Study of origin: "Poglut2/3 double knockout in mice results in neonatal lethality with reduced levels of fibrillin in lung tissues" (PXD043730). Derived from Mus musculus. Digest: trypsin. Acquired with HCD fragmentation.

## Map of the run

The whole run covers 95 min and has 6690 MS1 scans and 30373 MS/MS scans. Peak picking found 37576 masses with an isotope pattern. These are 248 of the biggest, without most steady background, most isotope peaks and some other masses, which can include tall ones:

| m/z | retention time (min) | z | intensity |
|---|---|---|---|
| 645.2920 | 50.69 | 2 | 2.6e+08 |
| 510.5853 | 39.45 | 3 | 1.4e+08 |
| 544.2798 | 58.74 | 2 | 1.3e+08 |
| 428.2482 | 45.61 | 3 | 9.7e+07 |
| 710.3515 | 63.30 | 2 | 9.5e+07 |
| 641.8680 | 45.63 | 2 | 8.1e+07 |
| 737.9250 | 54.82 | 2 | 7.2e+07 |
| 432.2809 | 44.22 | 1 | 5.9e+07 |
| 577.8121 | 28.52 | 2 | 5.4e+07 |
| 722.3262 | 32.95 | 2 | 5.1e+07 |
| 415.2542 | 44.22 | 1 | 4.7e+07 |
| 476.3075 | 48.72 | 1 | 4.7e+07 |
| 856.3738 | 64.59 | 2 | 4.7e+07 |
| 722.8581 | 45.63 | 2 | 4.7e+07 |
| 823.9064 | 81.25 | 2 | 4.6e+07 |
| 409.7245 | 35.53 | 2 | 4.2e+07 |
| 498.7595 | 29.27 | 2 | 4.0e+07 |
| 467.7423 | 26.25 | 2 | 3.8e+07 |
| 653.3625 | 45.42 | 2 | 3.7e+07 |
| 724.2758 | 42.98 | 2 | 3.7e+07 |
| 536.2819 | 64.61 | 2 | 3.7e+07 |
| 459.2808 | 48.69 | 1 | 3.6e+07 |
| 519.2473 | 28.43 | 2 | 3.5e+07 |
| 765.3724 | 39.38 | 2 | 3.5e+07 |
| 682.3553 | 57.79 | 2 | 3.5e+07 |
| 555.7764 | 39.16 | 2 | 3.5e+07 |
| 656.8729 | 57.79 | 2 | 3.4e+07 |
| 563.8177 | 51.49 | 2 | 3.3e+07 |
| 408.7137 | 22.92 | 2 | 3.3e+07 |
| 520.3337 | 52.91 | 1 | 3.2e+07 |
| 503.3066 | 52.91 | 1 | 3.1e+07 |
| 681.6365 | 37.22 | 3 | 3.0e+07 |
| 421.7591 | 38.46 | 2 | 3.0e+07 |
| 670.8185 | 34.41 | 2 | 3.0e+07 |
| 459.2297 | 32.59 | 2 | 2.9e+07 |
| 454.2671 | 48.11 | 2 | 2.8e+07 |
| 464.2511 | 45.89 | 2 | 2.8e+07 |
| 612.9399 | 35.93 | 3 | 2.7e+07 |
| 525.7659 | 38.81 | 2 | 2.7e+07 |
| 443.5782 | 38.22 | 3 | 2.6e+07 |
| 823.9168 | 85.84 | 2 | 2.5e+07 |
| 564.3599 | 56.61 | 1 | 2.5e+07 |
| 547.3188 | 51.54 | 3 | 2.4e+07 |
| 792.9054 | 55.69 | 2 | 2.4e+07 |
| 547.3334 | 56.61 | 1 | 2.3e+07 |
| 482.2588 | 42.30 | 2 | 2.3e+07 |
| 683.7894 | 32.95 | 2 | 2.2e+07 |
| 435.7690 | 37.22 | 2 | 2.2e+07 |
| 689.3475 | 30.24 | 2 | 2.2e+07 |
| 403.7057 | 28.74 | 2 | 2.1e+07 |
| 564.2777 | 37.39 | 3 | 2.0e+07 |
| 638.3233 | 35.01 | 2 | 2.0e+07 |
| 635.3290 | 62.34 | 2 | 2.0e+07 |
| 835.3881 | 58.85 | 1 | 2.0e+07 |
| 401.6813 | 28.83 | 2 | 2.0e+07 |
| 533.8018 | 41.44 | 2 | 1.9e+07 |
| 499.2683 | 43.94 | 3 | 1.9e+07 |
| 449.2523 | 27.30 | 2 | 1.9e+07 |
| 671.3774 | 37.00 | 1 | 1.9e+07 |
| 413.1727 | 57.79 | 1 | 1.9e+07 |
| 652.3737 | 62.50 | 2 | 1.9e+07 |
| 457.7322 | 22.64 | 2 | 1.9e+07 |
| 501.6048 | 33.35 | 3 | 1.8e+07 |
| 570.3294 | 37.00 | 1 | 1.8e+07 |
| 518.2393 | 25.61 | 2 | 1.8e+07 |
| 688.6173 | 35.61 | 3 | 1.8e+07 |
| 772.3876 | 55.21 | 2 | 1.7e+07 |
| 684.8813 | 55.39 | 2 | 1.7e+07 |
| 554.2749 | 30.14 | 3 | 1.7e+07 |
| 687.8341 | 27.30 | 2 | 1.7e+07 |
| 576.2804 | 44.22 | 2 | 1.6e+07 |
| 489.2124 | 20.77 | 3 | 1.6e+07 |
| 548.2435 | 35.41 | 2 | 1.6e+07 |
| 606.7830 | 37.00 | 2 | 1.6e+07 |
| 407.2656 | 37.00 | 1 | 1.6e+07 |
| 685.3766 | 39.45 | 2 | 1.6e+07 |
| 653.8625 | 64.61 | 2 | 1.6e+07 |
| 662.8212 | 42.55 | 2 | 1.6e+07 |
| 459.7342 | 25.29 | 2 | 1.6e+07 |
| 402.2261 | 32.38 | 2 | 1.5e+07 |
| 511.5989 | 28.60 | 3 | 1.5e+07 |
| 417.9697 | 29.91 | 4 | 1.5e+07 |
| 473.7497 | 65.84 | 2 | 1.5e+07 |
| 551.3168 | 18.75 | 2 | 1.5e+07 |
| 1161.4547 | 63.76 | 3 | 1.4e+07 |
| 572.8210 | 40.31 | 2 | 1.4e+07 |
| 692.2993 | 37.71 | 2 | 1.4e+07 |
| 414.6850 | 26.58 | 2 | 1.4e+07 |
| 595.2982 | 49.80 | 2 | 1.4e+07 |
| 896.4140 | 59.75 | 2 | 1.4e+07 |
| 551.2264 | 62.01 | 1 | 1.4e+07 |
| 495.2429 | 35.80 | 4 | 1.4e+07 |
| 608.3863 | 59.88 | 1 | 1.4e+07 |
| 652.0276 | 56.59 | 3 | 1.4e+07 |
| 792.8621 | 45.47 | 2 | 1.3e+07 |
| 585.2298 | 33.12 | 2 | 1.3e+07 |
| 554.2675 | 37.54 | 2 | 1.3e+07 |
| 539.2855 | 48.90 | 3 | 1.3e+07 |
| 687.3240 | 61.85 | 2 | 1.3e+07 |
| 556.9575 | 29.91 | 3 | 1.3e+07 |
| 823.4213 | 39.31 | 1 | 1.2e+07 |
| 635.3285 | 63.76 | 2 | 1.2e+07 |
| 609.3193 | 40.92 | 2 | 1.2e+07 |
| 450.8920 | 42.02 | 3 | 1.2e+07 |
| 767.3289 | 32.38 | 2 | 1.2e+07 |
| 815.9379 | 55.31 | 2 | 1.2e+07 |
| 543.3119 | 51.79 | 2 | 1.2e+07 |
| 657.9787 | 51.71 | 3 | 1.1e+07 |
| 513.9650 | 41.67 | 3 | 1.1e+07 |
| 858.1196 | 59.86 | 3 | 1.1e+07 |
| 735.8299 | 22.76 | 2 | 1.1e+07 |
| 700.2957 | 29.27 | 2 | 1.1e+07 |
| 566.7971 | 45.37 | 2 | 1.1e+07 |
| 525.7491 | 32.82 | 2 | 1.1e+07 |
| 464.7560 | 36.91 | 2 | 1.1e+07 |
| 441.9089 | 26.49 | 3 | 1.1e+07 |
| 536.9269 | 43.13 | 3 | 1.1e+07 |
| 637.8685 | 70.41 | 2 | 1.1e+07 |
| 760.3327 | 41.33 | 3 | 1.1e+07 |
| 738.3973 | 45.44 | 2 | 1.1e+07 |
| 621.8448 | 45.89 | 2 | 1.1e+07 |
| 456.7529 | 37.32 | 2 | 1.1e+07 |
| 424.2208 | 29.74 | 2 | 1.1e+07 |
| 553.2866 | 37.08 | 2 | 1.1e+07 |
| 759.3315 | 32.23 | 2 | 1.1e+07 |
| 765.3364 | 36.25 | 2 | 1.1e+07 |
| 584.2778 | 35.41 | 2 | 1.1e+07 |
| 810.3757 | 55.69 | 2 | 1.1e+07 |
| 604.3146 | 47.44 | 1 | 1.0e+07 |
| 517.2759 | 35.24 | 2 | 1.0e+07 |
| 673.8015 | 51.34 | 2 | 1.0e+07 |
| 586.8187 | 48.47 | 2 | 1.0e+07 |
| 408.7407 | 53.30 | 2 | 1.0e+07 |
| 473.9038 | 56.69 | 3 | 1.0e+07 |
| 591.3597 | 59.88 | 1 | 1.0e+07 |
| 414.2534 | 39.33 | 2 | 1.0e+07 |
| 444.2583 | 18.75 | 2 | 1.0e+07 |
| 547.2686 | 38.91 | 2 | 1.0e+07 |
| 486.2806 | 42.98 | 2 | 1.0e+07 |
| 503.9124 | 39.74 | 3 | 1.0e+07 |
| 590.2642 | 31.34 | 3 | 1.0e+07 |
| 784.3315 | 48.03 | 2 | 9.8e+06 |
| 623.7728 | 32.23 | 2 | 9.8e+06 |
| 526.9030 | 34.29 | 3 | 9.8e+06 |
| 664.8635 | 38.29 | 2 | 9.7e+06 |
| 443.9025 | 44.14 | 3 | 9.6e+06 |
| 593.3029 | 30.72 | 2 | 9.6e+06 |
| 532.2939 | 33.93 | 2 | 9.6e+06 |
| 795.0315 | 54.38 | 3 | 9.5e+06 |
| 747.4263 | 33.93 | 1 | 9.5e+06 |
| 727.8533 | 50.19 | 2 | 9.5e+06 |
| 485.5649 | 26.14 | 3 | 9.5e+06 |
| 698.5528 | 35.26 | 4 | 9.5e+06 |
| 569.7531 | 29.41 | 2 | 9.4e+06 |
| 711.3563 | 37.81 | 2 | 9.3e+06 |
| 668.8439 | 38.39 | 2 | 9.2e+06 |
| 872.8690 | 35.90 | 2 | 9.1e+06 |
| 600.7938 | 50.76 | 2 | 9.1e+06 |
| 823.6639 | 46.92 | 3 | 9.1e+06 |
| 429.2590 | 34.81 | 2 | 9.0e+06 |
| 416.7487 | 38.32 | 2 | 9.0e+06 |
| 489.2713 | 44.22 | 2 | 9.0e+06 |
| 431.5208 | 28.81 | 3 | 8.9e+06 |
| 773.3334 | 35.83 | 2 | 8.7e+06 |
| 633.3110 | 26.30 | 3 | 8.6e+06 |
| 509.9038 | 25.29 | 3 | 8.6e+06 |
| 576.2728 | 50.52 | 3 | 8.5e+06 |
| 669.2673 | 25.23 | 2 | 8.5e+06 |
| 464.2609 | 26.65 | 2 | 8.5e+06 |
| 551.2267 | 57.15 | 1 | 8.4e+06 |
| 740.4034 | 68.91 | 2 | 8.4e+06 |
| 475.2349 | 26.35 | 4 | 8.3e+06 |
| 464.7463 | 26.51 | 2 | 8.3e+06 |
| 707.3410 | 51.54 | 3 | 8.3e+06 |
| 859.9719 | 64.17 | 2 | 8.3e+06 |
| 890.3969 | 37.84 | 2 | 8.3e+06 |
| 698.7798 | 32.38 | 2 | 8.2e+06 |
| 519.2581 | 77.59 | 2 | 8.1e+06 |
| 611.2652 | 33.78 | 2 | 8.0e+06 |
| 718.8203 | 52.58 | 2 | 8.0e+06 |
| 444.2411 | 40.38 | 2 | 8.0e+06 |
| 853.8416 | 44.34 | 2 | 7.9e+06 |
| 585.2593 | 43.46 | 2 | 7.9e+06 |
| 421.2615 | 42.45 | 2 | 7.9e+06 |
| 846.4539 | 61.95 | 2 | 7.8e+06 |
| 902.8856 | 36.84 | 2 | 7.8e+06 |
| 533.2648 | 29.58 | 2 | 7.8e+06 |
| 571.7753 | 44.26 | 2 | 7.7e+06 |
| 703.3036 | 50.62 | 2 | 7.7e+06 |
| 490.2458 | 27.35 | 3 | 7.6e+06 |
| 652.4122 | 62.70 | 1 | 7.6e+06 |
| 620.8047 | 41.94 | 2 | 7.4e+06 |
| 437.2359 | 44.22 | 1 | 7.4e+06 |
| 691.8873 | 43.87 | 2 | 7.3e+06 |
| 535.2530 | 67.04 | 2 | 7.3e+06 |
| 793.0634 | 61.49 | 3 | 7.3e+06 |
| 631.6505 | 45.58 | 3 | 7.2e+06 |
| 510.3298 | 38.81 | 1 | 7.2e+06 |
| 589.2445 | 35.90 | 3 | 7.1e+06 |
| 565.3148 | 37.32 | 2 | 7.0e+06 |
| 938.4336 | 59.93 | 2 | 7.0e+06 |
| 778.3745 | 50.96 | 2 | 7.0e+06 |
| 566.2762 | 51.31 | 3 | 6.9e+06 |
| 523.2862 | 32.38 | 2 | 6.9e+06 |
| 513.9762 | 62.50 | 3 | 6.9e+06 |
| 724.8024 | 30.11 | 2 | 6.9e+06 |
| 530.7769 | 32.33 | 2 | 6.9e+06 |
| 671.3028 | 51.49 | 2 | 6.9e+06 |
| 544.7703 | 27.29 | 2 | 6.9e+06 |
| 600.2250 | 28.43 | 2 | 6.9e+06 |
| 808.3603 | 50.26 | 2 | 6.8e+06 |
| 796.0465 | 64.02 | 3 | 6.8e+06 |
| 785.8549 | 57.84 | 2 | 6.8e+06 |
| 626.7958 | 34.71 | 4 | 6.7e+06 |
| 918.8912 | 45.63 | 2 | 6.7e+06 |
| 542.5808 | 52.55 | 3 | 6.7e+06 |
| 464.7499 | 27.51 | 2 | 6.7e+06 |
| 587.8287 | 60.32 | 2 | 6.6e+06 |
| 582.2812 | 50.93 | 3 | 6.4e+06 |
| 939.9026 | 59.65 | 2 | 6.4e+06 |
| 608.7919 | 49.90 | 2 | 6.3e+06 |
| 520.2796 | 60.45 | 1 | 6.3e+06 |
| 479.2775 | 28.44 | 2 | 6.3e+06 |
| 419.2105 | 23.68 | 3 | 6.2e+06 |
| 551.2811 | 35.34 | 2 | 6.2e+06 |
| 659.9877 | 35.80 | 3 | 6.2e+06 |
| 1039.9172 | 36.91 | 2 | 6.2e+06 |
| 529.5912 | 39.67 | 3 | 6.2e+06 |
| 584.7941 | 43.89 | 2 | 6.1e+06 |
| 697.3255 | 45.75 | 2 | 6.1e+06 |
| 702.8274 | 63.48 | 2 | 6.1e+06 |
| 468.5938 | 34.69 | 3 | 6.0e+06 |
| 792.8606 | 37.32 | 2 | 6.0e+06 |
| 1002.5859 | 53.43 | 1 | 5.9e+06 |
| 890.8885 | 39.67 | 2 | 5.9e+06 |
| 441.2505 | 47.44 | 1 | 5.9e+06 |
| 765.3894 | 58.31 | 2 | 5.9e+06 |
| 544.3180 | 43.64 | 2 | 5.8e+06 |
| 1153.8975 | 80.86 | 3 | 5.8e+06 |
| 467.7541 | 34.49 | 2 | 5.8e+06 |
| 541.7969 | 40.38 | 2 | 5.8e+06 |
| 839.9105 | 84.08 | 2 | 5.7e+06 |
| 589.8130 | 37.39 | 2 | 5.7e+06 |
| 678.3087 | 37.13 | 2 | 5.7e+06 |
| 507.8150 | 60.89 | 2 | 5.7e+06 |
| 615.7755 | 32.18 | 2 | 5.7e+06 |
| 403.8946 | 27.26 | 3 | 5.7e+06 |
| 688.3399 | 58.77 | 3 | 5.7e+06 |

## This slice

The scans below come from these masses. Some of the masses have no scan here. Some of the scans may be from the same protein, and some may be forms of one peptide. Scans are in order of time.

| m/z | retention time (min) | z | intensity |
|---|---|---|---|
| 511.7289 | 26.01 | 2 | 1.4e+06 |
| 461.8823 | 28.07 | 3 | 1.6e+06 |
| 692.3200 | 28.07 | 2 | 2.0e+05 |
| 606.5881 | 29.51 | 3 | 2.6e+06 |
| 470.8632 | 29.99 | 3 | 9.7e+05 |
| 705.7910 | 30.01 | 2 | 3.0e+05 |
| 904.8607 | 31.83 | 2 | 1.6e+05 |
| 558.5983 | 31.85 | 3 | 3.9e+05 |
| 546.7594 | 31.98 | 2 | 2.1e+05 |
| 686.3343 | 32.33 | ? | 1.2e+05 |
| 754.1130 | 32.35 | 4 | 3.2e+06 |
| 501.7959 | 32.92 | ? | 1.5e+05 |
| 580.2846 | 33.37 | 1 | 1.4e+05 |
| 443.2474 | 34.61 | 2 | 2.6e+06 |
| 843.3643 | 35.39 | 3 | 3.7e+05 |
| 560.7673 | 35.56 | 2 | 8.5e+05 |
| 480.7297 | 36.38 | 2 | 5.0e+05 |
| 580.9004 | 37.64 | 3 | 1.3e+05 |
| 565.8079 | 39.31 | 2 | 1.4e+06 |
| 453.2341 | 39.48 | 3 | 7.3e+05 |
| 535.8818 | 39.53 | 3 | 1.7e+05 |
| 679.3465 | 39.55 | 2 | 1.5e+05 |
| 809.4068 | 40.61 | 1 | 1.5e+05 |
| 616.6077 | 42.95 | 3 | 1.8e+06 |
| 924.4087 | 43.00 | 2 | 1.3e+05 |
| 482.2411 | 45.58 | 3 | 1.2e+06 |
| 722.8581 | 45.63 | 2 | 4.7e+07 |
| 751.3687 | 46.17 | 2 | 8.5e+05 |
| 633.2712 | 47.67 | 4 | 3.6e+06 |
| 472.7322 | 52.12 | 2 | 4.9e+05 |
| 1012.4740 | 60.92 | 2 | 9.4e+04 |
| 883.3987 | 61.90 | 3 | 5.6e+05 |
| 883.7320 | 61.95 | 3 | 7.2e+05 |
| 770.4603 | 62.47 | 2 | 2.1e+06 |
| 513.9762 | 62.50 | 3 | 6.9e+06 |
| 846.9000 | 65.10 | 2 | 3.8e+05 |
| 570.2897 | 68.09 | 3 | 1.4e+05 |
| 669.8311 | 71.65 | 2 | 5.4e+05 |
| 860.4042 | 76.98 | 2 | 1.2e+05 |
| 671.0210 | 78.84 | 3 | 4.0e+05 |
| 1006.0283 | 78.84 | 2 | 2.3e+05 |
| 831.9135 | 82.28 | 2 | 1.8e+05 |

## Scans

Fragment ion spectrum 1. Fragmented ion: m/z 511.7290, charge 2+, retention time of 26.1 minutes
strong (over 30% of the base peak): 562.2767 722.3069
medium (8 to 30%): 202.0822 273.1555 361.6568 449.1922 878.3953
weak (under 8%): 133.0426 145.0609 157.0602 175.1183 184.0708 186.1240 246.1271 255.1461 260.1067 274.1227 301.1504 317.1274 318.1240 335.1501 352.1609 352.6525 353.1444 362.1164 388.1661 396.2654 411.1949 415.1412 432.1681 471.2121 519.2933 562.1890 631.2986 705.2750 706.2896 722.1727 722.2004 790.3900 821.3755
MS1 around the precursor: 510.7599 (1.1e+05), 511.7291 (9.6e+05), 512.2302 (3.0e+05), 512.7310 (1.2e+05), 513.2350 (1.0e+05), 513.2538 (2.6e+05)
Annotation: y1 (175.1183), y2 (335.1501), y3 (449.1922), y4 (562.2767), y5 (722.3069), y5^2+ (361.6568), y6 (821.3755), y6^2+ (411.1949), y7 (878.3953), b2 (145.0609), b3 (202.0822), b4 (301.1504), y2-NH3 (318.1240), y3-NH3 (432.1681), y5-NH3 (705.2750), y5-NH3^2+ (353.1444), b3-H2O (184.0708), a4 (273.1555), internal C[+57.0215]L-CO (246.1271), internal VC[+57.0215] (260.1067), internal C[+57.0215]L (274.1227), internal GVC[+57.0215] (317.1274), internal C[+57.0215]LN (388.1661), immonium C(cam) (133.0426)
Possible identities:
* SGGVC[+57.0215]LNC[+57.0215]R | high, 99%
Protein: Netrin-1 (Ntn1, O09118) (or a close relative)

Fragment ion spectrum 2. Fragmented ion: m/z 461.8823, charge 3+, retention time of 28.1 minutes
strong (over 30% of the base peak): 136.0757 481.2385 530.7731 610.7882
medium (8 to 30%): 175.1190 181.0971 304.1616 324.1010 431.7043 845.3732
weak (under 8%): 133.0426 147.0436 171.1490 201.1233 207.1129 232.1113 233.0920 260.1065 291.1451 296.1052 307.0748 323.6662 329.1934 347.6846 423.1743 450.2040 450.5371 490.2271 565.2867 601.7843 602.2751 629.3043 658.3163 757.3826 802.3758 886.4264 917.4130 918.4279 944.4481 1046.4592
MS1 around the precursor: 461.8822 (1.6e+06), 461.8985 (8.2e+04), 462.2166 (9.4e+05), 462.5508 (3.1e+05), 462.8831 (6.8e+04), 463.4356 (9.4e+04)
Annotation: y1 (175.1190), y2 (304.1616), y4 (490.2271), y5^2+ (323.6662), y7^2+ (431.7043), y8^2+ (481.2385), y9^2+ (530.7731), y10^2+ (610.7882), b2 (324.1010), b3 (423.1743), y5-NH3 (629.3043), y7-NH3 (845.3732), y8-NH3 (944.4481), y10-H2O^2+ (601.7843), y10-NH3^2+ (602.2751), a2 (296.1052), internal C[+57.0215]V-CO (232.1113), internal C[+57.0215]V (260.1065), immonium C(cam) (133.0426), immonium Y (136.0757)
Possible identities:
* YC[+57.0215]VVSERGEER | high, 99%
Protein: Netrin-1 (Ntn1, O09118)

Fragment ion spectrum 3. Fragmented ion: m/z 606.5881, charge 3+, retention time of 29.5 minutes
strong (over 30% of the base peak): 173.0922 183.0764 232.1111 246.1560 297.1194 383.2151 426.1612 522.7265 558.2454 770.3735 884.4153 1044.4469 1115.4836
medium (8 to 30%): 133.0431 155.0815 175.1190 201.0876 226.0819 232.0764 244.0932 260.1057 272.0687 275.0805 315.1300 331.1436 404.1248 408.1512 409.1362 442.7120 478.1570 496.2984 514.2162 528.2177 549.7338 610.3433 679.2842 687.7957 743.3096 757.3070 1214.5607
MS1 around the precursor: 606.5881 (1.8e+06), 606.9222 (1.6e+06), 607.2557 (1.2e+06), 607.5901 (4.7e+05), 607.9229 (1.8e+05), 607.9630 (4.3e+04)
Annotation: y1 (175.1190), y2 (246.1560), y3 (383.2151), y4 (496.2984), y5 (610.3433), y6 (770.3735), y7 (884.4153), y7^2+ (442.7120), y8 (1044.4469), y8^2+ (522.7265), y9 (1115.4836), y9^2+ (558.2454), y10 (1214.5607), y11^2+ (687.7957), b2 (201.0876), b3 (315.1300), y8-NH3^2+ (514.2162), y9-NH3^2+ (549.7338), y11-NH3^2+ (679.2842), y12-H2O^2+ (743.3096), b2-H2O (183.0764), b3-H2O (297.1194), b4-H2O (426.1612), a2 (173.0922), internal NE-H2O (226.0819), internal AC[+57.0215] (232.0764), internal C[+57.0215]V-CO (232.1111), internal NE (244.0932), internal C[+57.0215]V (260.1057), internal C[+57.0215]N (275.0805), internal C[+57.0215]VA (331.1436), internal NEC[+57.0215] (404.1248), immonium C(cam) (133.0431)
Possible identities:
* EANEC[+57.0215]VAC[+57.0215]NC[+57.0215]NLHAR | high, 99%
Protein: Netrin-1 (Ntn1, O09118)

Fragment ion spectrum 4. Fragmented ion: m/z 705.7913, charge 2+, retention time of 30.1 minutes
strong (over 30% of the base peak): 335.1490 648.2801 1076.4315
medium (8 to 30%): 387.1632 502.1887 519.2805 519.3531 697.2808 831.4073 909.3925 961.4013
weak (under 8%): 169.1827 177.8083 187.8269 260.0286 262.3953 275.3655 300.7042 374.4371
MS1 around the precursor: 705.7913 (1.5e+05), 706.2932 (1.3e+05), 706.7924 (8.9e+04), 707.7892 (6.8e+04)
Annotation: y2 (335.1490), y7 (909.3925), y10^2+ (648.2801), b3 (387.1632), b4 (502.1887), b8 (961.4013), b9 (1076.4315), precursor-NH3^2+ (697.2808)
Possible identities:
* DRDDSLVC[+57.0215]DC[+57.0215]R | high, 99%
Protein: Netrin-1 (Ntn1, O09118)

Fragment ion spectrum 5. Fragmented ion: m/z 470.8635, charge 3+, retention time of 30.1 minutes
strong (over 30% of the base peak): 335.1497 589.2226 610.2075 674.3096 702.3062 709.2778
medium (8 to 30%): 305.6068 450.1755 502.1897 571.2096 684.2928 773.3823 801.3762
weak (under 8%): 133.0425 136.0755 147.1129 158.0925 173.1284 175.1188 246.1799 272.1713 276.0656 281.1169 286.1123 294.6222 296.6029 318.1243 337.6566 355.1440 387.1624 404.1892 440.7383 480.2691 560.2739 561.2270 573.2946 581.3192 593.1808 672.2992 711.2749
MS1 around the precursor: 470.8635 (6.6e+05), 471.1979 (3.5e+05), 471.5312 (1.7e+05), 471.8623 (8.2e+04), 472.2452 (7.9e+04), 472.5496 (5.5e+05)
The same neutral mass as scan 4, at another charge and at about the same time. The peaks in common include that scan's b3, b4 and y2.
Annotation: y1 (175.1188), y2 (335.1497), y3 (450.1755), y4 (610.2075), y4^2+ (305.6068), y5 (709.2778), y5^2+ (355.1440), b3 (387.1624), b4 (502.1897), b5 (589.2226), b6 (702.3062), b7 (801.3762), y1-NH3 (158.0925), y2-NH3 (318.1243), y4-NH3 (593.1808), y4-H2O^2+ (296.6029), y9-H2O^2+ (561.2270), b5-H2O (571.2096), b5-H2O^2+ (286.1123), b6-H2O (684.2928), a6 (674.3096), a7 (773.3823), internal C[+57.0215]D (276.0656), immonium C(cam) (133.0425)
Possible identities:
* DRDDSLVC[+57.0215]DC[+57.0215]R | high, 99%
Protein: Netrin-1 (Ntn1, O09118)

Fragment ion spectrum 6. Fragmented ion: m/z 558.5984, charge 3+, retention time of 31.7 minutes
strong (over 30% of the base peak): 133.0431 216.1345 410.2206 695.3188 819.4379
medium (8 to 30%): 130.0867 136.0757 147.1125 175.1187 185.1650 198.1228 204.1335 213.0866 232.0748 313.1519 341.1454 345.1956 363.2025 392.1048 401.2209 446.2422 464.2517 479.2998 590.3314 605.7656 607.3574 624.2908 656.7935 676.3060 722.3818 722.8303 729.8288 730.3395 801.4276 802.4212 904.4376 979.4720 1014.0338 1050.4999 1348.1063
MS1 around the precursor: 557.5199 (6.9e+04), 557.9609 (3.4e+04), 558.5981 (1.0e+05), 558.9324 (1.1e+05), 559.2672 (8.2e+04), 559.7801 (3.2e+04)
Annotation: -
Possible identities: no confident match

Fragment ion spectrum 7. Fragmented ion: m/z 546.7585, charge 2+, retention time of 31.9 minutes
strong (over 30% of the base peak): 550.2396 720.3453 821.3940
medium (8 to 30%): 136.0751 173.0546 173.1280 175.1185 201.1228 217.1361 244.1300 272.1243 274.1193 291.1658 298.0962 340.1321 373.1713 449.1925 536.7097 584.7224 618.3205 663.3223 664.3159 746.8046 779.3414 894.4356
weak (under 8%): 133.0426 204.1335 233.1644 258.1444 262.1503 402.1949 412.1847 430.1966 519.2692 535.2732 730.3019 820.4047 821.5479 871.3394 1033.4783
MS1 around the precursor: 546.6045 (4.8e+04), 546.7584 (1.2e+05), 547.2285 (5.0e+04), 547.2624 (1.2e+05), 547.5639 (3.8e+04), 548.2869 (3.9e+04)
Annotation: y1 (175.1185), y3 (449.1925), y4 (550.2396), y5 (663.3223), y6 (720.3453), y7 (821.3940), b2 (173.0546), b3 (272.1243), b4 (373.1713), b5 (430.1966), y7-H2O^2+ (402.1949), b5-H2O (412.1847), a3 (244.1300), internal VT-CO (173.1280), internal VT (201.1228), internal GVT (258.1444), immonium C(cam) (133.0426)
Possible identities:
* DGVTGITC[+57.0215]NR | low, 50%
* DGVTGLTC[+57.0215]NR | low, 50%
Mass alone cannot separate the I and L versions.
Protein: Netrin-1 (Ntn1, O09118) (or a close relative)

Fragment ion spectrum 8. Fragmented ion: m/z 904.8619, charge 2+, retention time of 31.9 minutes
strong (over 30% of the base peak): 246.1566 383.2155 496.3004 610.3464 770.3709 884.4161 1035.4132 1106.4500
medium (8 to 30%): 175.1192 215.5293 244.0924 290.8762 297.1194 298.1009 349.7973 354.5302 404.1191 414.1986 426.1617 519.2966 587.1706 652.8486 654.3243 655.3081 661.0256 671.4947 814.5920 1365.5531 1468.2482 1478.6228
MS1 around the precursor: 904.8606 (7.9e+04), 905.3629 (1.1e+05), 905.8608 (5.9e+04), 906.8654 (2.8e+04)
Relative to scan 3, the neutral mass is about 9.03 Da lighter. Recurring here: that scan's y1, y2, y3, y4, y5, y6 and y7. Moved by the same mass: scan 3's y8 to 1035.4132, y9 to 1106.4500.
Annotation: y1 (175.1192), y2 (246.1566), y3 (383.2155), y4 (496.3004), y5 (610.3464), y6 (770.3709), y7 (884.4161), y8 (1035.4132), y9 (1106.4500), y11 (1365.5531), b3-H2O (297.1194), b3-NH3 (298.1009), b4-H2O (426.1617), internal NE (244.0924)
Possible identities:
* EANEC[+57.0215]VAC[+47.9847]NC[+57.0215]NLHAR | fairly high, 90%
Protein: Netrin-1 (Ntn1, O09118)

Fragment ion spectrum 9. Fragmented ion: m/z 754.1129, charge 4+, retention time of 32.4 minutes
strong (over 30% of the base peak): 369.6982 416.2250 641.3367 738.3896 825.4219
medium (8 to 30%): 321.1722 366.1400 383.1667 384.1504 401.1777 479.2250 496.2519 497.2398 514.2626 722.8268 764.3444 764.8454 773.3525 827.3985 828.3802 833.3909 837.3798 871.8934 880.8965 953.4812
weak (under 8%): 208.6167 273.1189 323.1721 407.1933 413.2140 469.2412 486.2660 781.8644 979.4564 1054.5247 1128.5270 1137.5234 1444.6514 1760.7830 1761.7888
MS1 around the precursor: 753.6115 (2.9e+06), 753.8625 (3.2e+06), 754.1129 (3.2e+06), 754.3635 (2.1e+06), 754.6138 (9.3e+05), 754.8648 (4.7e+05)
Annotation: -
Possible identities: no peptide assigned
A peptide near this m/z would explain some peaks: GSQGAIPPPDKAQHNDSEQTQSPPQPGSR (4+), giving b3 (273.1189), b5 (401.1777), y4 (416.2250), b6 (514.2626), y6 (641.3367), y7 (738.3896), y8 (825.4219), y9 (953.4812), y10 (1054.5247)

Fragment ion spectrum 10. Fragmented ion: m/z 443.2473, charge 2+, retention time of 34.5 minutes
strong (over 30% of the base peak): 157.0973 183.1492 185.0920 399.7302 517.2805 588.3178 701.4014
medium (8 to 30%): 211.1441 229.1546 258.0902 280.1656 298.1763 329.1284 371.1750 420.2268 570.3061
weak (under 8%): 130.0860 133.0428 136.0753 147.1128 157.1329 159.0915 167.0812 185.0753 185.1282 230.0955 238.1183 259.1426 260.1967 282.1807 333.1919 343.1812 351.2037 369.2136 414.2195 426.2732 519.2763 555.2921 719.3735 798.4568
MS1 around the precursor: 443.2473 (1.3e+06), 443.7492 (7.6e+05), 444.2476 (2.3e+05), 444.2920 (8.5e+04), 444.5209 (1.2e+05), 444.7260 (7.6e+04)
Annotation: y1 (147.1128), y2 (260.1967), y3 (420.2268), y4 (517.2805), y4^2+ (259.1426), y5 (588.3178), y6 (701.4014), y6^2+ (351.2037), y7 (798.4568), y7^2+ (399.7302), b2 (185.0920), b3 (298.1763), b4 (369.2136), y1-NH3 (130.0860), b2-H2O (167.0812), b3-H2O (280.1656), a2 (157.0973), internal IA-CO (157.1329), internal PI-CO (183.1492), internal IA (185.1282), internal PI (211.1441), internal PC[+57.0215]-CO (230.0955), internal PC[+57.0215] (258.0902), internal PIA (282.1807), internal APC[+57.0215] (329.1284), internal PC[+57.0215]I (371.1750), immonium C(cam) (133.0428)
Possible identities:
* SPIAPC[+57.0215]IK | high, 99%
Protein: Netrin-1 (Ntn1, O09118)

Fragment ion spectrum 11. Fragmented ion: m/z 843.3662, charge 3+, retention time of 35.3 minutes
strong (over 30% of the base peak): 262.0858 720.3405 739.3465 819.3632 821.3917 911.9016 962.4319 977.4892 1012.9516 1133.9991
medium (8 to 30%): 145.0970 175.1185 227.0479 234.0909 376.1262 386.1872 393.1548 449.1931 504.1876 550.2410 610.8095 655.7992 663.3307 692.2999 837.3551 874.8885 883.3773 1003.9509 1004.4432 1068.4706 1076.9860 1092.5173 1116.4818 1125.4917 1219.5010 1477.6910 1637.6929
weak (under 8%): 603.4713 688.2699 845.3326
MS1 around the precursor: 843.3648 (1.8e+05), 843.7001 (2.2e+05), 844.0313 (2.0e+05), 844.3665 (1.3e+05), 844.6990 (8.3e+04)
Annotation: y1 (175.1185), y3 (449.1931), y4 (550.2410), y5 (663.3307), y6 (720.3405), y7 (821.3917), y9 (977.4892), y10 (1092.5173), y11^2+ (610.8095), y13 (1477.6910), y13^2+ (739.3465), y14 (1637.6929), y14^2+ (819.3632), y15^2+ (883.3773), y16^2+ (911.9016), y17^2+ (962.4319), y18^2+ (1012.9516), y19^2+ (1076.9860), y20^2+ (1133.9991), b2 (262.0858), b3 (376.1262), b4 (504.1876), y15-NH3^2+ (874.8885), y18-H2O^2+ (1003.9509), y18-NH3^2+ (1004.4432), y19-NH3^2+ (1068.4706), y20-NH3^2+ (1125.4917), b6-H2O (688.2699), b15-H2O^2+ (845.3326), a2 (234.0909), precursor-H2O^3+ (837.3551), internal PC[+57.0215]K (386.1872)
Possible identities:
* TC[+57.0215]NQTTGQC[+57.0215]PC[+57.0215]KDGVTGITC[+57.0215]NR | low, 50%
* TC[+57.0215]NQTTGQC[+57.0215]PC[+57.0215]KDGVTGLTC[+57.0215]NR | low, 50%
Mass alone cannot separate the I and L versions.
Protein: Netrin-1 (Ntn1, O09118) (or a close relative)

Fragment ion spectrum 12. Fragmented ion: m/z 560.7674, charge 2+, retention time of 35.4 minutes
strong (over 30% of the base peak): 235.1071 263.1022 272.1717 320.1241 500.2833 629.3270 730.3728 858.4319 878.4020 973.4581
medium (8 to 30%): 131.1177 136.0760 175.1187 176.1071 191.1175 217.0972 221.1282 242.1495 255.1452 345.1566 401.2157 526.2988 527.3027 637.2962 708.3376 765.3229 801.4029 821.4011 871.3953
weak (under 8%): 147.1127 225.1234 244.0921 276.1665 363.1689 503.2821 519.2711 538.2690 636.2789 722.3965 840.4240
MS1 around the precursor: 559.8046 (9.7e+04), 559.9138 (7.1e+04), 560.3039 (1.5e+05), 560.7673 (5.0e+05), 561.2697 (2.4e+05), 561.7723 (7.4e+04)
Annotation: y1 (175.1187), y2 (272.1717), y3 (401.2157), y4 (500.2833), y5 (629.3270), y6 (730.3728), y7 (801.4029), y8 (858.4319), y9 (973.4581), b2 (263.1022), b3 (320.1241), y2-NH3 (255.1452), y8-H2O (840.4240), a2 (235.1071), internal DGA (244.0921)
Possible identities:
* FDGATEVEPR | high, 99%
Protein: Protein Wnt-4 (Wnt4, P22724)

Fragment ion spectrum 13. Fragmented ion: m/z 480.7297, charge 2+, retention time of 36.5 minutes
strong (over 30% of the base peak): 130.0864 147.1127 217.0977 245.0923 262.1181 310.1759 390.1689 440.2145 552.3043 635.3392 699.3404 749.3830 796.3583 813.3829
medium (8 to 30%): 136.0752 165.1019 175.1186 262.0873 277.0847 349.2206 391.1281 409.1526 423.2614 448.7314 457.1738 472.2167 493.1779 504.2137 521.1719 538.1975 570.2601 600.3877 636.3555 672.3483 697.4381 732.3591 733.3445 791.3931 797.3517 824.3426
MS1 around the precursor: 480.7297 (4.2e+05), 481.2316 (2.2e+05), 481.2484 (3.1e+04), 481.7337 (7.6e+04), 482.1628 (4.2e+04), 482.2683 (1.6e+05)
Annotation: y1 (147.1127), y2 (310.1759), y3 (423.2614), y4 (552.3043), y5 (699.3404), y6 (813.3829), b2 (262.1181), b3 (409.1526), b4 (538.1975), y1-NH3 (130.0864), y5-CH4SO (635.3392), y6-CH4SO (749.3830), y6-NH3 (796.3583), b2-NH3 (245.0923), b4-NH3 (521.1719), precursor-CH4SO^2+ (448.7314), precursor-NH3^2+ (472.2167), internal NM[+15.9949] (262.0873), internal M[+15.9949]E (277.0847), internal M[+15.9949]EL (390.1689), internal NM[+15.9949]E (391.1281), internal NM[+15.9949]EL (504.2137), immonium Y (136.0752)
Possible identities:
* FNM[+15.9949]ELYK | high, 99%
Protein: Netrin-1 (Ntn1, O09118)

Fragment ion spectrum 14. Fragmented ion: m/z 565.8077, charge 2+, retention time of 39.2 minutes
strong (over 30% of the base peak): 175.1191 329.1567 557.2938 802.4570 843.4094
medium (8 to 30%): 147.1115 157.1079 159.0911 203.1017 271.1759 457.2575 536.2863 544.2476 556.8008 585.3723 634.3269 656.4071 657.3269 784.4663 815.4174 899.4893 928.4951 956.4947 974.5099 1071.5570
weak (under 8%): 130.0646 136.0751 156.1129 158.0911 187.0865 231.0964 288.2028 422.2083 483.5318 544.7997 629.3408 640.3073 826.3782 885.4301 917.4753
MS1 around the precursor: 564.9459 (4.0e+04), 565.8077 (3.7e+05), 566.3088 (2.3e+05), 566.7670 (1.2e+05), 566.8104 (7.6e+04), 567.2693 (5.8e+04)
Annotation: y1 (175.1191), y2 (288.2028), y6 (802.4570), y7 (917.4753), y8 (974.5099), b3 (329.1567), b5 (544.2476), b6 (657.3269), b7 (843.4094), b7^2+ (422.2083), b8 (956.4947), y1-H2O (157.1079), y1-NH3 (158.0911), y2-NH3 (271.1759), y3-NH3 (457.2575), b6-NH3 (640.3073), b7-NH3 (826.3782), a6 (629.3408), a7 (815.4174), a8 (928.4951), precursor-H2O^2+ (556.8008), precursor-NH3^2+ (557.2938), immonium W (159.0911)
Possible identities:
* RGDQSLWIR | high, 99%
Protein: Netrin-1 (Ntn1, O09118)
Probably co-isolated: TEDQAPSLIR (2+), giving b2 (231.0964), y5 (585.3723), y6 (656.4071), y7 (784.4663), y8 (899.4893)

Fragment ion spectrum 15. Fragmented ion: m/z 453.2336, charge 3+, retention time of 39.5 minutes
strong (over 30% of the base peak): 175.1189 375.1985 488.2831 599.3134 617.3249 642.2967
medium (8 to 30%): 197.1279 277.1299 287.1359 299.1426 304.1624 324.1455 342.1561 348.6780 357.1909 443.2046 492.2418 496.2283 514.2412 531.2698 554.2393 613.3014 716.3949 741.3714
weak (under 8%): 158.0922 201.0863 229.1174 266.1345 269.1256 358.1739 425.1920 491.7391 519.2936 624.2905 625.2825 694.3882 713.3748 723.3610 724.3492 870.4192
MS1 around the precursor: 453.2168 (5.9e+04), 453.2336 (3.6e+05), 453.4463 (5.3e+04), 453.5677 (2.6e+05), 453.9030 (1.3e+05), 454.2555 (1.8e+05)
Annotation: y1 (175.1189), y2 (304.1624), y3 (375.1985), y4 (488.2831), y5 (617.3249), y6 (716.3949), b3 (342.1561), b4 (443.2046), b5 (514.2412), b6 (642.2967), b7 (741.3714), b8 (870.4192), y1-NH3 (158.0922), y2-NH3 (287.1359), y3-H2O (357.1909), y3-NH3 (358.1739), y5-H2O (599.3134), b3-H2O (324.1455), b4-H2O (425.1920), b5-H2O (496.2283), b6-H2O (624.2905), b7-H2O (723.3610), a7 (713.3748), internal AE (201.0863), internal VE (229.1174)
Possible identities:
* GFHTAQVELAER | high, 99%
Protein: Protein Wnt-4 (Wnt4, P22724)

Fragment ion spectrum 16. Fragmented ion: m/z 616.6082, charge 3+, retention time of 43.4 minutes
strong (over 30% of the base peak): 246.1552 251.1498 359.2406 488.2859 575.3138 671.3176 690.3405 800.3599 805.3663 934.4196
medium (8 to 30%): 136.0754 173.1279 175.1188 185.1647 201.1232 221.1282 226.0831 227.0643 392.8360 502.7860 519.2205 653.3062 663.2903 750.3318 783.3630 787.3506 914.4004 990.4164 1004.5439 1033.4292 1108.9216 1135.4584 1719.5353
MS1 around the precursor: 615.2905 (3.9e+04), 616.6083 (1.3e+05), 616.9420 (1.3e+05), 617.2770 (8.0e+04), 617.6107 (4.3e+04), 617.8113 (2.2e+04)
Annotation: y1 (175.1188), y2 (246.1552), y3 (359.2406), y4 (488.2859), y5 (575.3138), y6 (690.3405), y7 (805.3663), y8 (934.4196), b2 (251.1498), b6 (671.3176), b7 (800.3599), b8 (914.4004), y7-H2O (787.3506), b6-H2O (653.3062)
Possible identities:
* LHTFGDENEDDSELAR | high, 99%
Protein: Netrin-1 (Ntn1, O09118)

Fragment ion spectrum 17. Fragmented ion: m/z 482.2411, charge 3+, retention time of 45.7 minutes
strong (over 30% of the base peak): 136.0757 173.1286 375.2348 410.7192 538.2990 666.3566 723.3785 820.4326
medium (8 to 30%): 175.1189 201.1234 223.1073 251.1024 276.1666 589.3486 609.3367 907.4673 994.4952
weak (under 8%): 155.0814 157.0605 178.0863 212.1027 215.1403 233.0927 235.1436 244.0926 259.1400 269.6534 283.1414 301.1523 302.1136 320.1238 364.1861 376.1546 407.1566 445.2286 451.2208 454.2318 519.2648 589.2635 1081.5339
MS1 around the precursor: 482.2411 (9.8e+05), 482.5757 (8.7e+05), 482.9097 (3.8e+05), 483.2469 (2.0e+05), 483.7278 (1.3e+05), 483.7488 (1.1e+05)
Annotation: y1 (175.1189), y2 (276.1666), y3 (375.2348), y4 (538.2990), y4^2+ (269.6534), y5 (609.3367), y6 (666.3566), y7 (723.3785), y8 (820.4326), y8^2+ (410.7192), y9 (907.4673), y9^2+ (454.2318), y10 (994.4952), y11 (1081.5339), b2 (201.1234), b3 (364.1861), b4 (451.2208), y2-NH3 (259.1400), y9-H2O^2+ (445.2286), a2 (173.1286), internal PG (155.0814), internal PGG (212.1027), internal YS-CO (223.1073), internal YS-H2O (233.0927), internal YS (251.1024), internal PGGA (283.1414), immonium Y (136.0757)
Possible identities:
* SLYSSSPGGAYVTR | high, 99%
Protein: Vimentin (Vim, P20152)

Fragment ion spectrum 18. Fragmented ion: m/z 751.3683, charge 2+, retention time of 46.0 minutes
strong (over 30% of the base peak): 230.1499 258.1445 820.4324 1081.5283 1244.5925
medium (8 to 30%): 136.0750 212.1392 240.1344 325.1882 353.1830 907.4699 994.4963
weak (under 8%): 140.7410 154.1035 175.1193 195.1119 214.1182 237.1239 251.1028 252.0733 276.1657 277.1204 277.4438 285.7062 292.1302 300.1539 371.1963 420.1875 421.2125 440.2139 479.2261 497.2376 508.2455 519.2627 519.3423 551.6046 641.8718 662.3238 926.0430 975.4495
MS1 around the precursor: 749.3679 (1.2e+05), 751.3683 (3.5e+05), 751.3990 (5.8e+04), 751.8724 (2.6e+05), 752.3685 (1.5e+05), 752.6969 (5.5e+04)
Relative to scan 17, the neutral mass is about 57.02 Da heavier. Recurring here: scan 17's y1, y2, y8, y9, y10 and y11. Moved by the same mass: that scan's b2 to 258.1445, b3 to 421.2125, b4 to 508.2455.
Annotation: y1 (175.1193), y2 (276.1657), y8 (820.4324), y9 (907.4699), y10 (994.4963), y11 (1081.5283), y12 (1244.5925), b2 (258.1445), b3 (421.2125), b4 (508.2455), b2-H2O (240.1344), a2 (230.1499), internal YS (251.1028), internal GAY (292.1302), immonium Y (136.0750)
Possible identities:
* [+57.0215]-SLYSSSPGGAYVTR | medium, 65%
Protein: Vimentin (Vim, P20152), if the peptide is right

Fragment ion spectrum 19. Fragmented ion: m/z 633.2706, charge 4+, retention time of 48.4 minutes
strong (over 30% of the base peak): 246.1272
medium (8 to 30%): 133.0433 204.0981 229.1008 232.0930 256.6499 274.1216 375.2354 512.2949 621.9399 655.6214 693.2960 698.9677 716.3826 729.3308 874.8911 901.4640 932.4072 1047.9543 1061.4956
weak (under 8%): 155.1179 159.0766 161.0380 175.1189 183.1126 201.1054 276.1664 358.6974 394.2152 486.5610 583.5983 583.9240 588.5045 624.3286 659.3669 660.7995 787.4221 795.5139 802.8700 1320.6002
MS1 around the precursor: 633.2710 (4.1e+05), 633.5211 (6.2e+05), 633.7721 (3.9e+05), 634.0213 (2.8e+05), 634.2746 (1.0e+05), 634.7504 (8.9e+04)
Annotation: -
Possible identities: no peptide assigned

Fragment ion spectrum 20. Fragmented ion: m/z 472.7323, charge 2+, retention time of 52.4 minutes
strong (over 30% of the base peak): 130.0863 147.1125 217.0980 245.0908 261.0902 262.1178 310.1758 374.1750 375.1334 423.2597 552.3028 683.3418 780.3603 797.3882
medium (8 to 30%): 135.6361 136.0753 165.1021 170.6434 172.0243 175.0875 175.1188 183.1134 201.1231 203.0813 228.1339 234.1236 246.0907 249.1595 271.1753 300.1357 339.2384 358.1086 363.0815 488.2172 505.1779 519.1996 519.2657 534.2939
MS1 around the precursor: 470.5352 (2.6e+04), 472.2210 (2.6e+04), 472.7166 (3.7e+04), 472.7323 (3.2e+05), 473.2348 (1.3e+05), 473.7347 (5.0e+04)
Relative to scan 13, this peptide measures about 15.99 Da lighter. The peaks in common include that scan's b2, y1, y2, y3 and y4. Shifted by that mass: scan 13's y5 to 683.3418, y6 to 797.3882.
Annotation: y1 (147.1125), y2 (310.1758), y3 (423.2597), y4 (552.3028), y5 (683.3418), y6 (797.3882), b2 (262.1178), y1-NH3 (130.0863), y4-H2O (534.2939), y6-NH3 (780.3603), b2-NH3 (245.0908), b4-NH3 (505.1779), a2 (234.1236), internal NM (246.0907), internal ME (261.0902), internal MEL (374.1750), internal NME (375.1334), internal NMEL (488.2172), immonium Y (136.0753)
Possible identities:
* FNMELYK | high, 99%
Protein: Netrin-1 (Ntn1, O09118)

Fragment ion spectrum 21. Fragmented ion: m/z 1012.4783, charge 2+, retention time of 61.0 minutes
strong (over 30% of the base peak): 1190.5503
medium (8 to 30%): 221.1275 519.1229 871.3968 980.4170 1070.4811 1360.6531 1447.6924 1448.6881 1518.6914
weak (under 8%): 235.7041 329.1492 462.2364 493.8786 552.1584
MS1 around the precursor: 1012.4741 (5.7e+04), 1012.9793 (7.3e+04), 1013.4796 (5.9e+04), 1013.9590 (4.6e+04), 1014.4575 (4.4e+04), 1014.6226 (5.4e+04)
Annotation: y4 (462.2364), y9 (980.4170), y11 (1190.5503), y13 (1360.6531), b14 (1447.6924), a2 (221.1275), internal QEA (329.1492), b14 13C (1448.6881)
Possible identities:
* TFQEASGLPISGQMDDATR | fairly high, 90%
Protein: Matrix metalloproteinase-19 (Mmp19, Q9JHI0)

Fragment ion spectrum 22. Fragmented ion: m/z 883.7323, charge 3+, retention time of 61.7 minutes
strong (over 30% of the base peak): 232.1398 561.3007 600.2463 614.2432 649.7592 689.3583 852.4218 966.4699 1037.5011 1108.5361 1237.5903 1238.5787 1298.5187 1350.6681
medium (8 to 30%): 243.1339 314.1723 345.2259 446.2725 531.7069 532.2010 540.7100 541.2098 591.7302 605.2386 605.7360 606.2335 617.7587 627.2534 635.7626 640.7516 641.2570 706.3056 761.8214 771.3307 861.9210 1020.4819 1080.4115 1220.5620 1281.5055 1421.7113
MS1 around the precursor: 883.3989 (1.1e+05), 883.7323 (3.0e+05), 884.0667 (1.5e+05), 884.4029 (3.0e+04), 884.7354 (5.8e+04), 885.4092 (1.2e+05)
Annotation: y2 (232.1398), y3 (345.2259), y4 (446.2725), y5 (561.3007), y11 (1238.5787), b8 (1080.4115), b8^2+ (540.7100), b9^2+ (614.2432), b10 (1298.5187), b10^2+ (649.7592), b11^2+ (706.3056), y9-H2O (1020.4819), y11-H2O (1220.5620), b8-H2O^2+ (531.7069), b8-NH3^2+ (532.2010), b9-H2O^2+ (605.2386), b9-NH3^2+ (605.7360), b10-H2O^2+ (640.7516), b12-H2O^2+ (761.8214), internal LE (243.1339), internal ALE (314.1723), b8^2+ 13C (541.2098), b9-NH3^2+ 13C (606.2335), b10-H2O^2+ 13C (641.2570)
Possible identities:
* QM[+15.9949]REM[+15.9949]EENFALEAANYEDTIGR | fairly high, 90%
Protein: Vimentin (Vim, P20152) (or a close relative)

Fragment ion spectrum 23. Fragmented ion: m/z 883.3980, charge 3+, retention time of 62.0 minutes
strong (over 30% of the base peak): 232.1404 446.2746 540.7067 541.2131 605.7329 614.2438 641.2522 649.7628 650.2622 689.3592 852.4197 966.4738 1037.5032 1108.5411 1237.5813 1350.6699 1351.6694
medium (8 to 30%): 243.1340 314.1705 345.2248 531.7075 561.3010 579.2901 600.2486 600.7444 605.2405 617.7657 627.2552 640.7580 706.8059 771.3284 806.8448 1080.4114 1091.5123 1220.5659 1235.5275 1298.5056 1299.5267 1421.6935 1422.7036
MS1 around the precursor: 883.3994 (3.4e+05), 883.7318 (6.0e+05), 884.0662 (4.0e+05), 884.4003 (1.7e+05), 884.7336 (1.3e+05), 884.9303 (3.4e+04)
Annotation: y2 (232.1404), y3 (345.2248), y4 (446.2746), y5 (561.3010), y6 (689.3592), y7 (852.4197), y8 (966.4738), y9 (1037.5032), y10 (1108.5411), y11 (1237.5813), y12 (1350.6699), y13 (1421.6935), b8 (1080.4114), b8^2+ (540.7067), b9^2+ (614.2438), b10 (1298.5056), b10^2+ (649.7628), y10-NH3 (1091.5123), y11-NH3 (1220.5659), b8-H2O^2+ (531.7075), b9-H2O^2+ (605.2405), b9-NH3^2+ (605.7329), b10-H2O^2+ (640.7580), b10-NH3^2+ (641.2522), internal LE (243.1340), internal ALE (314.1705), b8^2+ 13C (541.2131), b10^2+ 13C (650.2622), y12 13C (1351.6694), y13 13C (1422.7036)
Possible identities:
* QM[+15.9949]REM[+15.9949]EENFALEAANYQDTIGR | high, 99%
Protein: Vimentin (Vim, P20152)

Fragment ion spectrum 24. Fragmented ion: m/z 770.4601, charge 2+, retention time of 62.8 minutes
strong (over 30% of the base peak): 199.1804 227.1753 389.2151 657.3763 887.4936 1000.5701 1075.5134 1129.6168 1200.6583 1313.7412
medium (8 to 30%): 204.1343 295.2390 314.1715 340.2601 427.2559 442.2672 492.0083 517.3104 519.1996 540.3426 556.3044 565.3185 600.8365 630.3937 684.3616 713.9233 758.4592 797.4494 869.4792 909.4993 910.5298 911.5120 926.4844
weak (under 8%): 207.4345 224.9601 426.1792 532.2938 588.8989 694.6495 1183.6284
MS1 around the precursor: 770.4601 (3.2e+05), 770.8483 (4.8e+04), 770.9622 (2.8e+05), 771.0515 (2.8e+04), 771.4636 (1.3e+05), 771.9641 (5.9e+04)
Annotation: y2 (204.1343), y4 (389.2151), y5 (517.3104), y6 (630.3937), y7 (758.4592), y8 (887.4936), y9 (1000.5701), y10 (1129.6168), y10^2+ (565.3185), y11 (1200.6583), y11^2+ (600.8365), y12 (1313.7412), y12^2+ (657.3763), y13^2+ (713.9233), b2 (227.1753), b3 (340.2601), b5 (540.3426), b8 (910.5298), y8-H2O (869.4792), y10-H2O^2+ (556.3044), y11-NH3 (1183.6284), a2 (199.1804), internal LAE (314.1715), internal LLAE (427.2559)
Possible identities:
* ILLAELEQLKGQGK | high, 99%
Protein: Vimentin (Vim, P20152)

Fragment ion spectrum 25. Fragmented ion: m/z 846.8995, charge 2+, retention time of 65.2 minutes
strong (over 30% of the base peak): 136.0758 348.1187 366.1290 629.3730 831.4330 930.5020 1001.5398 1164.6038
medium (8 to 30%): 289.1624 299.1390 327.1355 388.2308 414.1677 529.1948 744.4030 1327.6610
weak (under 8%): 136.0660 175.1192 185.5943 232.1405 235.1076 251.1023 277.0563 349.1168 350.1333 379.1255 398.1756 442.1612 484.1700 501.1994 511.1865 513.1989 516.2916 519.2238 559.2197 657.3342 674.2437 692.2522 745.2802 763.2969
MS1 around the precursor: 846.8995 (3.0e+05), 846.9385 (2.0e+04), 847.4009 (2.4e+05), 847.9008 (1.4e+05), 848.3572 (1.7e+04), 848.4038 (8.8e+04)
Annotation: y1 (175.1192), y2 (232.1405), y3 (289.1624), y4 (388.2308), y5 (516.2916), y6 (629.3730), y7 (744.4030), y8 (831.4330), y9 (930.5020), y10 (1001.5398), y11 (1164.6038), y12 (1327.6610), b3 (366.1290), b4 (529.1948), b5 (692.2522), b6 (763.2969), b3-H2O (348.1187), b4-H2O (511.1865), b5-H2O (674.2437), b6-H2O (745.2802), a4 (501.1994), internal YA (235.1076), internal SY (251.1023), internal YY-CO (299.1390), internal YY (327.1355), internal SYY (414.1677), immonium Y (136.0758)
Possible identities:
* DSYYYAVSDLQVGGR | high, 99%
Protein: Netrin-1 (Ntn1, O09118)

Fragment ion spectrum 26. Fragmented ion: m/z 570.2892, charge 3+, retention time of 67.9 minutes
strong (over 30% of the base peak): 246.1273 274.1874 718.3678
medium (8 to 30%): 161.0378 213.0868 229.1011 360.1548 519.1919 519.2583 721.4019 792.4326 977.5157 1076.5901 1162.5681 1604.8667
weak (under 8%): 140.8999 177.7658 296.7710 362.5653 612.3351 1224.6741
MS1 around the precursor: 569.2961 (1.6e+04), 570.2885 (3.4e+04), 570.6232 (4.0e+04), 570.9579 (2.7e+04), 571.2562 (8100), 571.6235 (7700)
Annotation: y2 (274.1874), y6 (721.4019), y7 (792.4326), y9 (977.5157), y10 (1076.5901), y11^2+ (612.3351), y13^2+ (718.3678), a2 (246.1273), internal PD (213.0868), internal PDF (360.1548)
Possible identities:
* C[+57.0215]IPDFVNAAFGKDVR | high, 99%
Protein: Netrin-1 (Ntn1, O09118)

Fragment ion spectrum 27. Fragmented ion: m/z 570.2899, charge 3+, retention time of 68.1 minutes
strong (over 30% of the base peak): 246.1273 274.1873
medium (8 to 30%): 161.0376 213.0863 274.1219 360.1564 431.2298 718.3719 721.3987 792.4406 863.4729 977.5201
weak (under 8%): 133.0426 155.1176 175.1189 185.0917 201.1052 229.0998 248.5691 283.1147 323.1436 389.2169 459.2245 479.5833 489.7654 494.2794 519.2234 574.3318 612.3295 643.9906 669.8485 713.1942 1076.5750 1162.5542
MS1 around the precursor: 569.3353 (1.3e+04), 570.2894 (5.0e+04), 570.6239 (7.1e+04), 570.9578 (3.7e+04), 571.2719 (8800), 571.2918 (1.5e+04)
The same precursor as scan 26 and at about the same time. The peaks in common include scan 26's y2, y6, y7, y9, y10, y11^2+ and y13^2+.
Annotation: y1 (175.1189), y2 (274.1873), y3 (389.2169), y5 (574.3318), y6 (721.3987), y7 (792.4406), y8 (863.4729), y9 (977.5201), y10 (1076.5750), y11^2+ (612.3295), y12^2+ (669.8485), y13^2+ (718.3719), b2 (274.1219), a1 (133.0426), a2 (246.1273), internal PD-CO (185.0917), internal PD (213.0863), internal PDF (360.1564), internal PDFV (459.2245)
Possible identities:
* C[+57.0215]IPDFVNAAFGKDVR | high, 99%
Protein: Netrin-1 (Ntn1, O09118)

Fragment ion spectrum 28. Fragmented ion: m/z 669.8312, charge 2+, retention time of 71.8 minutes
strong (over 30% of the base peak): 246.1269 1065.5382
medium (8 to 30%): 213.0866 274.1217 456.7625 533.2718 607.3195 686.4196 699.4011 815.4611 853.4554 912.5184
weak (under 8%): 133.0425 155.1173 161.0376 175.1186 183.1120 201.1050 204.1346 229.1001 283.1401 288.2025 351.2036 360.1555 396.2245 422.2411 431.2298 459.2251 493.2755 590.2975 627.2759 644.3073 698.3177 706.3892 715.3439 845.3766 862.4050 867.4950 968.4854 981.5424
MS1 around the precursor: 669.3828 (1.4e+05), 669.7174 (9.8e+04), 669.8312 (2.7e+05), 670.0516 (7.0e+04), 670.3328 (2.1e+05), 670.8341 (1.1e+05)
Compared with scan 26, this peptide measures about 370.20 Da lighter. Shifted by that mass, divided by the ion's charge: that scan's y6 to 351.2036 (y3 here), y7 to 422.2411 (y4 here), y9 to 607.3195 (y6 here), y10 to 706.3892 (y7 here), y13^2+ to 533.2718 (y10^2+ here).
Annotation: y2 (204.1346), y3 (351.2036), y4 (422.2411), y5 (493.2755), y6 (607.3195), y7 (706.3892), y8 (853.4554), y9 (968.4854), y10 (1065.5382), y10^2+ (533.2718), b2 (274.1217), y6-NH3 (590.2975), a1 (133.0425), a2 (246.1269), internal PD (213.0866), internal PDF (360.1555), internal PDFV (459.2251), internal PDFVNA (644.3073)
Possible identities:
* C[+57.0215]IPDFVNAAFGK | high, 99%
Protein: Netrin-1 (Ntn1, O09118)

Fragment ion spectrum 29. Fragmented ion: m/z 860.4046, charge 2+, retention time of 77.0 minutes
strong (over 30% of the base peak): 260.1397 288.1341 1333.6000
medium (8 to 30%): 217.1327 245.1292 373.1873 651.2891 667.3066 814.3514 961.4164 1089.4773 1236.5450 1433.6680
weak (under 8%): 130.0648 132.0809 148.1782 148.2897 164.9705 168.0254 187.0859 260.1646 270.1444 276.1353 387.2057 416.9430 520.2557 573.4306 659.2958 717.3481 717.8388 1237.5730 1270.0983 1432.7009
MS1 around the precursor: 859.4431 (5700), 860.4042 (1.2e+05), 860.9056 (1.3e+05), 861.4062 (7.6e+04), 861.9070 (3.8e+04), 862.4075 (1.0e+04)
Annotation: y5 (651.2891), y6 (814.3514), y7 (961.4164), y8 (1089.4773), y9 (1236.5450), y10 (1333.6000), y10^2+ (667.3066), b2 (288.1341), b3 (387.2057), a2 (260.1397), internal PF-CO (217.1327), internal PF (245.1292), internal FQ (276.1353), internal PFQ (373.1873), internal PFQF (520.2557)
Possible identities:
* TWVPFQFYSTQC[+57.0215]R | high, 99%
Protein: Netrin-1 (Ntn1, O09118)

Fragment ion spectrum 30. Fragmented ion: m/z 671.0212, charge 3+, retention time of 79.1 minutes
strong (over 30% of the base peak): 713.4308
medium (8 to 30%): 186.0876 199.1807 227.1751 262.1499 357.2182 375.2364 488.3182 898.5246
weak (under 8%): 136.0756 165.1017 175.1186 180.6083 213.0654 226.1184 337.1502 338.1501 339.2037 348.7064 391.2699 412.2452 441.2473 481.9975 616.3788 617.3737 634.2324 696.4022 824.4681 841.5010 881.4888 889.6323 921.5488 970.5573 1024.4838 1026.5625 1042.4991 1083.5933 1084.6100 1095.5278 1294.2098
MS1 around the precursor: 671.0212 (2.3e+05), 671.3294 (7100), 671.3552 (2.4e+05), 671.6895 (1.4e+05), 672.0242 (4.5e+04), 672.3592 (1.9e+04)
Annotation: y1 (175.1186), y2 (262.1499), y3 (375.2364), y4 (488.3182), y3-H2O (357.2182)
Possible identities:
* ATFREHHQSKTAELLSR | fairly high, 85%

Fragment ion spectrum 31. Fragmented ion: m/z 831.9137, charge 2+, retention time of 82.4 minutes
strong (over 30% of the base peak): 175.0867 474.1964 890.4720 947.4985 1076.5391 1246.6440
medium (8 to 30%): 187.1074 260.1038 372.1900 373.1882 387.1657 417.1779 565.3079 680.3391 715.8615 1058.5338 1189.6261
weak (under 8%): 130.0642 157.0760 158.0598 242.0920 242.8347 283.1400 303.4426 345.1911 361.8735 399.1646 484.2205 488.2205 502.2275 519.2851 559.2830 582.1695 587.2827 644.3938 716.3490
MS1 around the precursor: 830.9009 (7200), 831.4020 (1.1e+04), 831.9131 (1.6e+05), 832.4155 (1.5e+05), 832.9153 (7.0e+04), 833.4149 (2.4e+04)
Annotation: y10 (1076.5391), y11 (1189.6261), y12 (1246.6440), b4 (417.1779), b5 (474.1964), b6 (587.2827), y10-H2O (1058.5338), b4-H2O (399.1646)
Possible identities:
* [+42.0106]-M[+15.9949]VGAGISTPSGIPDFR | low, 60%
Protein: NAD-dependent protein deacetylase sirtuin-3 (Sirt3, Q8R104), if the peptide is right

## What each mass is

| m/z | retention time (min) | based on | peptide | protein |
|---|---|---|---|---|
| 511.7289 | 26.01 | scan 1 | SGGVC[+57.0215]LNC[+57.0215]R | Ntn1 (or a close relative) |
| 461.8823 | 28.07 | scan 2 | YC[+57.0215]VVSERGEER | Ntn1 |
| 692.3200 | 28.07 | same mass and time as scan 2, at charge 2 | YC[+57.0215]VVSERGEER | Ntn1 |
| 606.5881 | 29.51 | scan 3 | EANEC[+57.0215]VAC[+57.0215]NC[+57.0215]NLHAR | Ntn1 |
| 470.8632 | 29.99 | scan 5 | DRDDSLVC[+57.0215]DC[+57.0215]R | Ntn1 |
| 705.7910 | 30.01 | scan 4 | DRDDSLVC[+57.0215]DC[+57.0215]R | Ntn1 |
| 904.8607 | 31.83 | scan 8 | EANEC[+57.0215]VAC[+47.9847]NC[+57.0215]NLHAR | Ntn1 |
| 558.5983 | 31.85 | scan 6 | unknown | - |
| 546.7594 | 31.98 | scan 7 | DGVTGITC[+57.0215]NR (I or L uncertain) | Ntn1 (or a close relative) |
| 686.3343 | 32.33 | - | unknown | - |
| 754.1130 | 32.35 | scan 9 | unknown | - |
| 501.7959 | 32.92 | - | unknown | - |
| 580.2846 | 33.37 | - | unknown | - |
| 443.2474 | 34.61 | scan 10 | SPIAPC[+57.0215]IK | Ntn1 |
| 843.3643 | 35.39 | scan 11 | TC[+57.0215]NQTTGQC[+57.0215]PC[+57.0215]KDGVTGITC[+57.0215]NR (I or L uncertain) | Ntn1 (or a close relative) |
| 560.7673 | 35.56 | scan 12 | FDGATEVEPR | Wnt4 |
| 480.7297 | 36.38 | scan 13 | FNM[+15.9949]ELYK | Ntn1 |
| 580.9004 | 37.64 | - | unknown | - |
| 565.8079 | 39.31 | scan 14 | RGDQSLWIR | Ntn1 |
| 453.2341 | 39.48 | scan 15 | GFHTAQVELAER | Wnt4 |
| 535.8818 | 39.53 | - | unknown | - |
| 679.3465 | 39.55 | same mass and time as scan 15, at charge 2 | GFHTAQVELAER | Wnt4 |
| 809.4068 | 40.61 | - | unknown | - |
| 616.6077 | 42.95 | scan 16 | LHTFGDENEDDSELAR | Ntn1 |
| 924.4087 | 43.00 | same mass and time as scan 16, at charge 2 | LHTFGDENEDDSELAR | Ntn1 |
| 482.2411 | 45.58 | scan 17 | SLYSSSPGGAYVTR | Vim |
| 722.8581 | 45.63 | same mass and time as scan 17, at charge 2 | SLYSSSPGGAYVTR | Vim |
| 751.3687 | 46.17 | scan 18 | [+57.0215]-SLYSSSPGGAYVTR (uncertain) | Vim, if the peptide is right |
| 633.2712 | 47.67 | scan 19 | unknown | - |
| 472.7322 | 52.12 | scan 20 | FNMELYK | Ntn1 |
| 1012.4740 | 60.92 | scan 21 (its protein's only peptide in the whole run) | TFQEASGLPISGQMDDATR | Mmp19 (rests on one peptide) |
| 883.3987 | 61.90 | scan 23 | QM[+15.9949]REM[+15.9949]EENFALEAANYQDTIGR | Vim |
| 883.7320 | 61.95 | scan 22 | QM[+15.9949]REM[+15.9949]EENFALEAANYEDTIGR | Vim (or a close relative) |
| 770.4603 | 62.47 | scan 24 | ILLAELEQLKGQGK | Vim |
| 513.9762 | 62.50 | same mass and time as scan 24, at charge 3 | ILLAELEQLKGQGK | Vim |
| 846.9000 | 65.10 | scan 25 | DSYYYAVSDLQVGGR | Ntn1 |
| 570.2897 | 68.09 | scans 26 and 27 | C[+57.0215]IPDFVNAAFGKDVR | Ntn1 |
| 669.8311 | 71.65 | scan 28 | C[+57.0215]IPDFVNAAFGK | Ntn1 |
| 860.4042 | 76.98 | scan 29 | TWVPFQFYSTQC[+57.0215]R | Ntn1 |
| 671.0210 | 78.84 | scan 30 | ATFREHHQSKTAELLSR | - |
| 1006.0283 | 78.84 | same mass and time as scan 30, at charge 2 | ATFREHHQSKTAELLSR | - |
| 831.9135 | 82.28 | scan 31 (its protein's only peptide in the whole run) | [+42.0106]-M[+15.9949]VGAGISTPSGIPDFR (uncertain) | Sirt3, if the peptide is right (rests on one peptide) |

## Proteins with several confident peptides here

- Scans 1, 2, 3, 4, 5, 7, 8, 10, 11, 13, 14, 16, 20, 25, 26, 27, 28 and 29: 14 peptides of Netrin-1 (Ntn1, O09118). These scans cover residues 51-65, 77-87, 170-182, 254-284, 297-307, 334-348, 352-358, 364-372, 415-436, 446-453 and 530-538 of its 604 residues. 3 of the peptides could also come from a close relative.
- Scans 12 and 15: 2 peptides of Protein Wnt-4 (Wnt4, P22724). These scans cover residues 238-247 and 314-325 of its 351 residues.
- Scans 17, 22, 23 and 24: 4 peptides of Vimentin (Vim, P20152). These scans cover residues 51-64, 130-143 and 343-364 of its 466 residues. 1 of the peptides could also come from a close relative. Scan 18 may belong here too.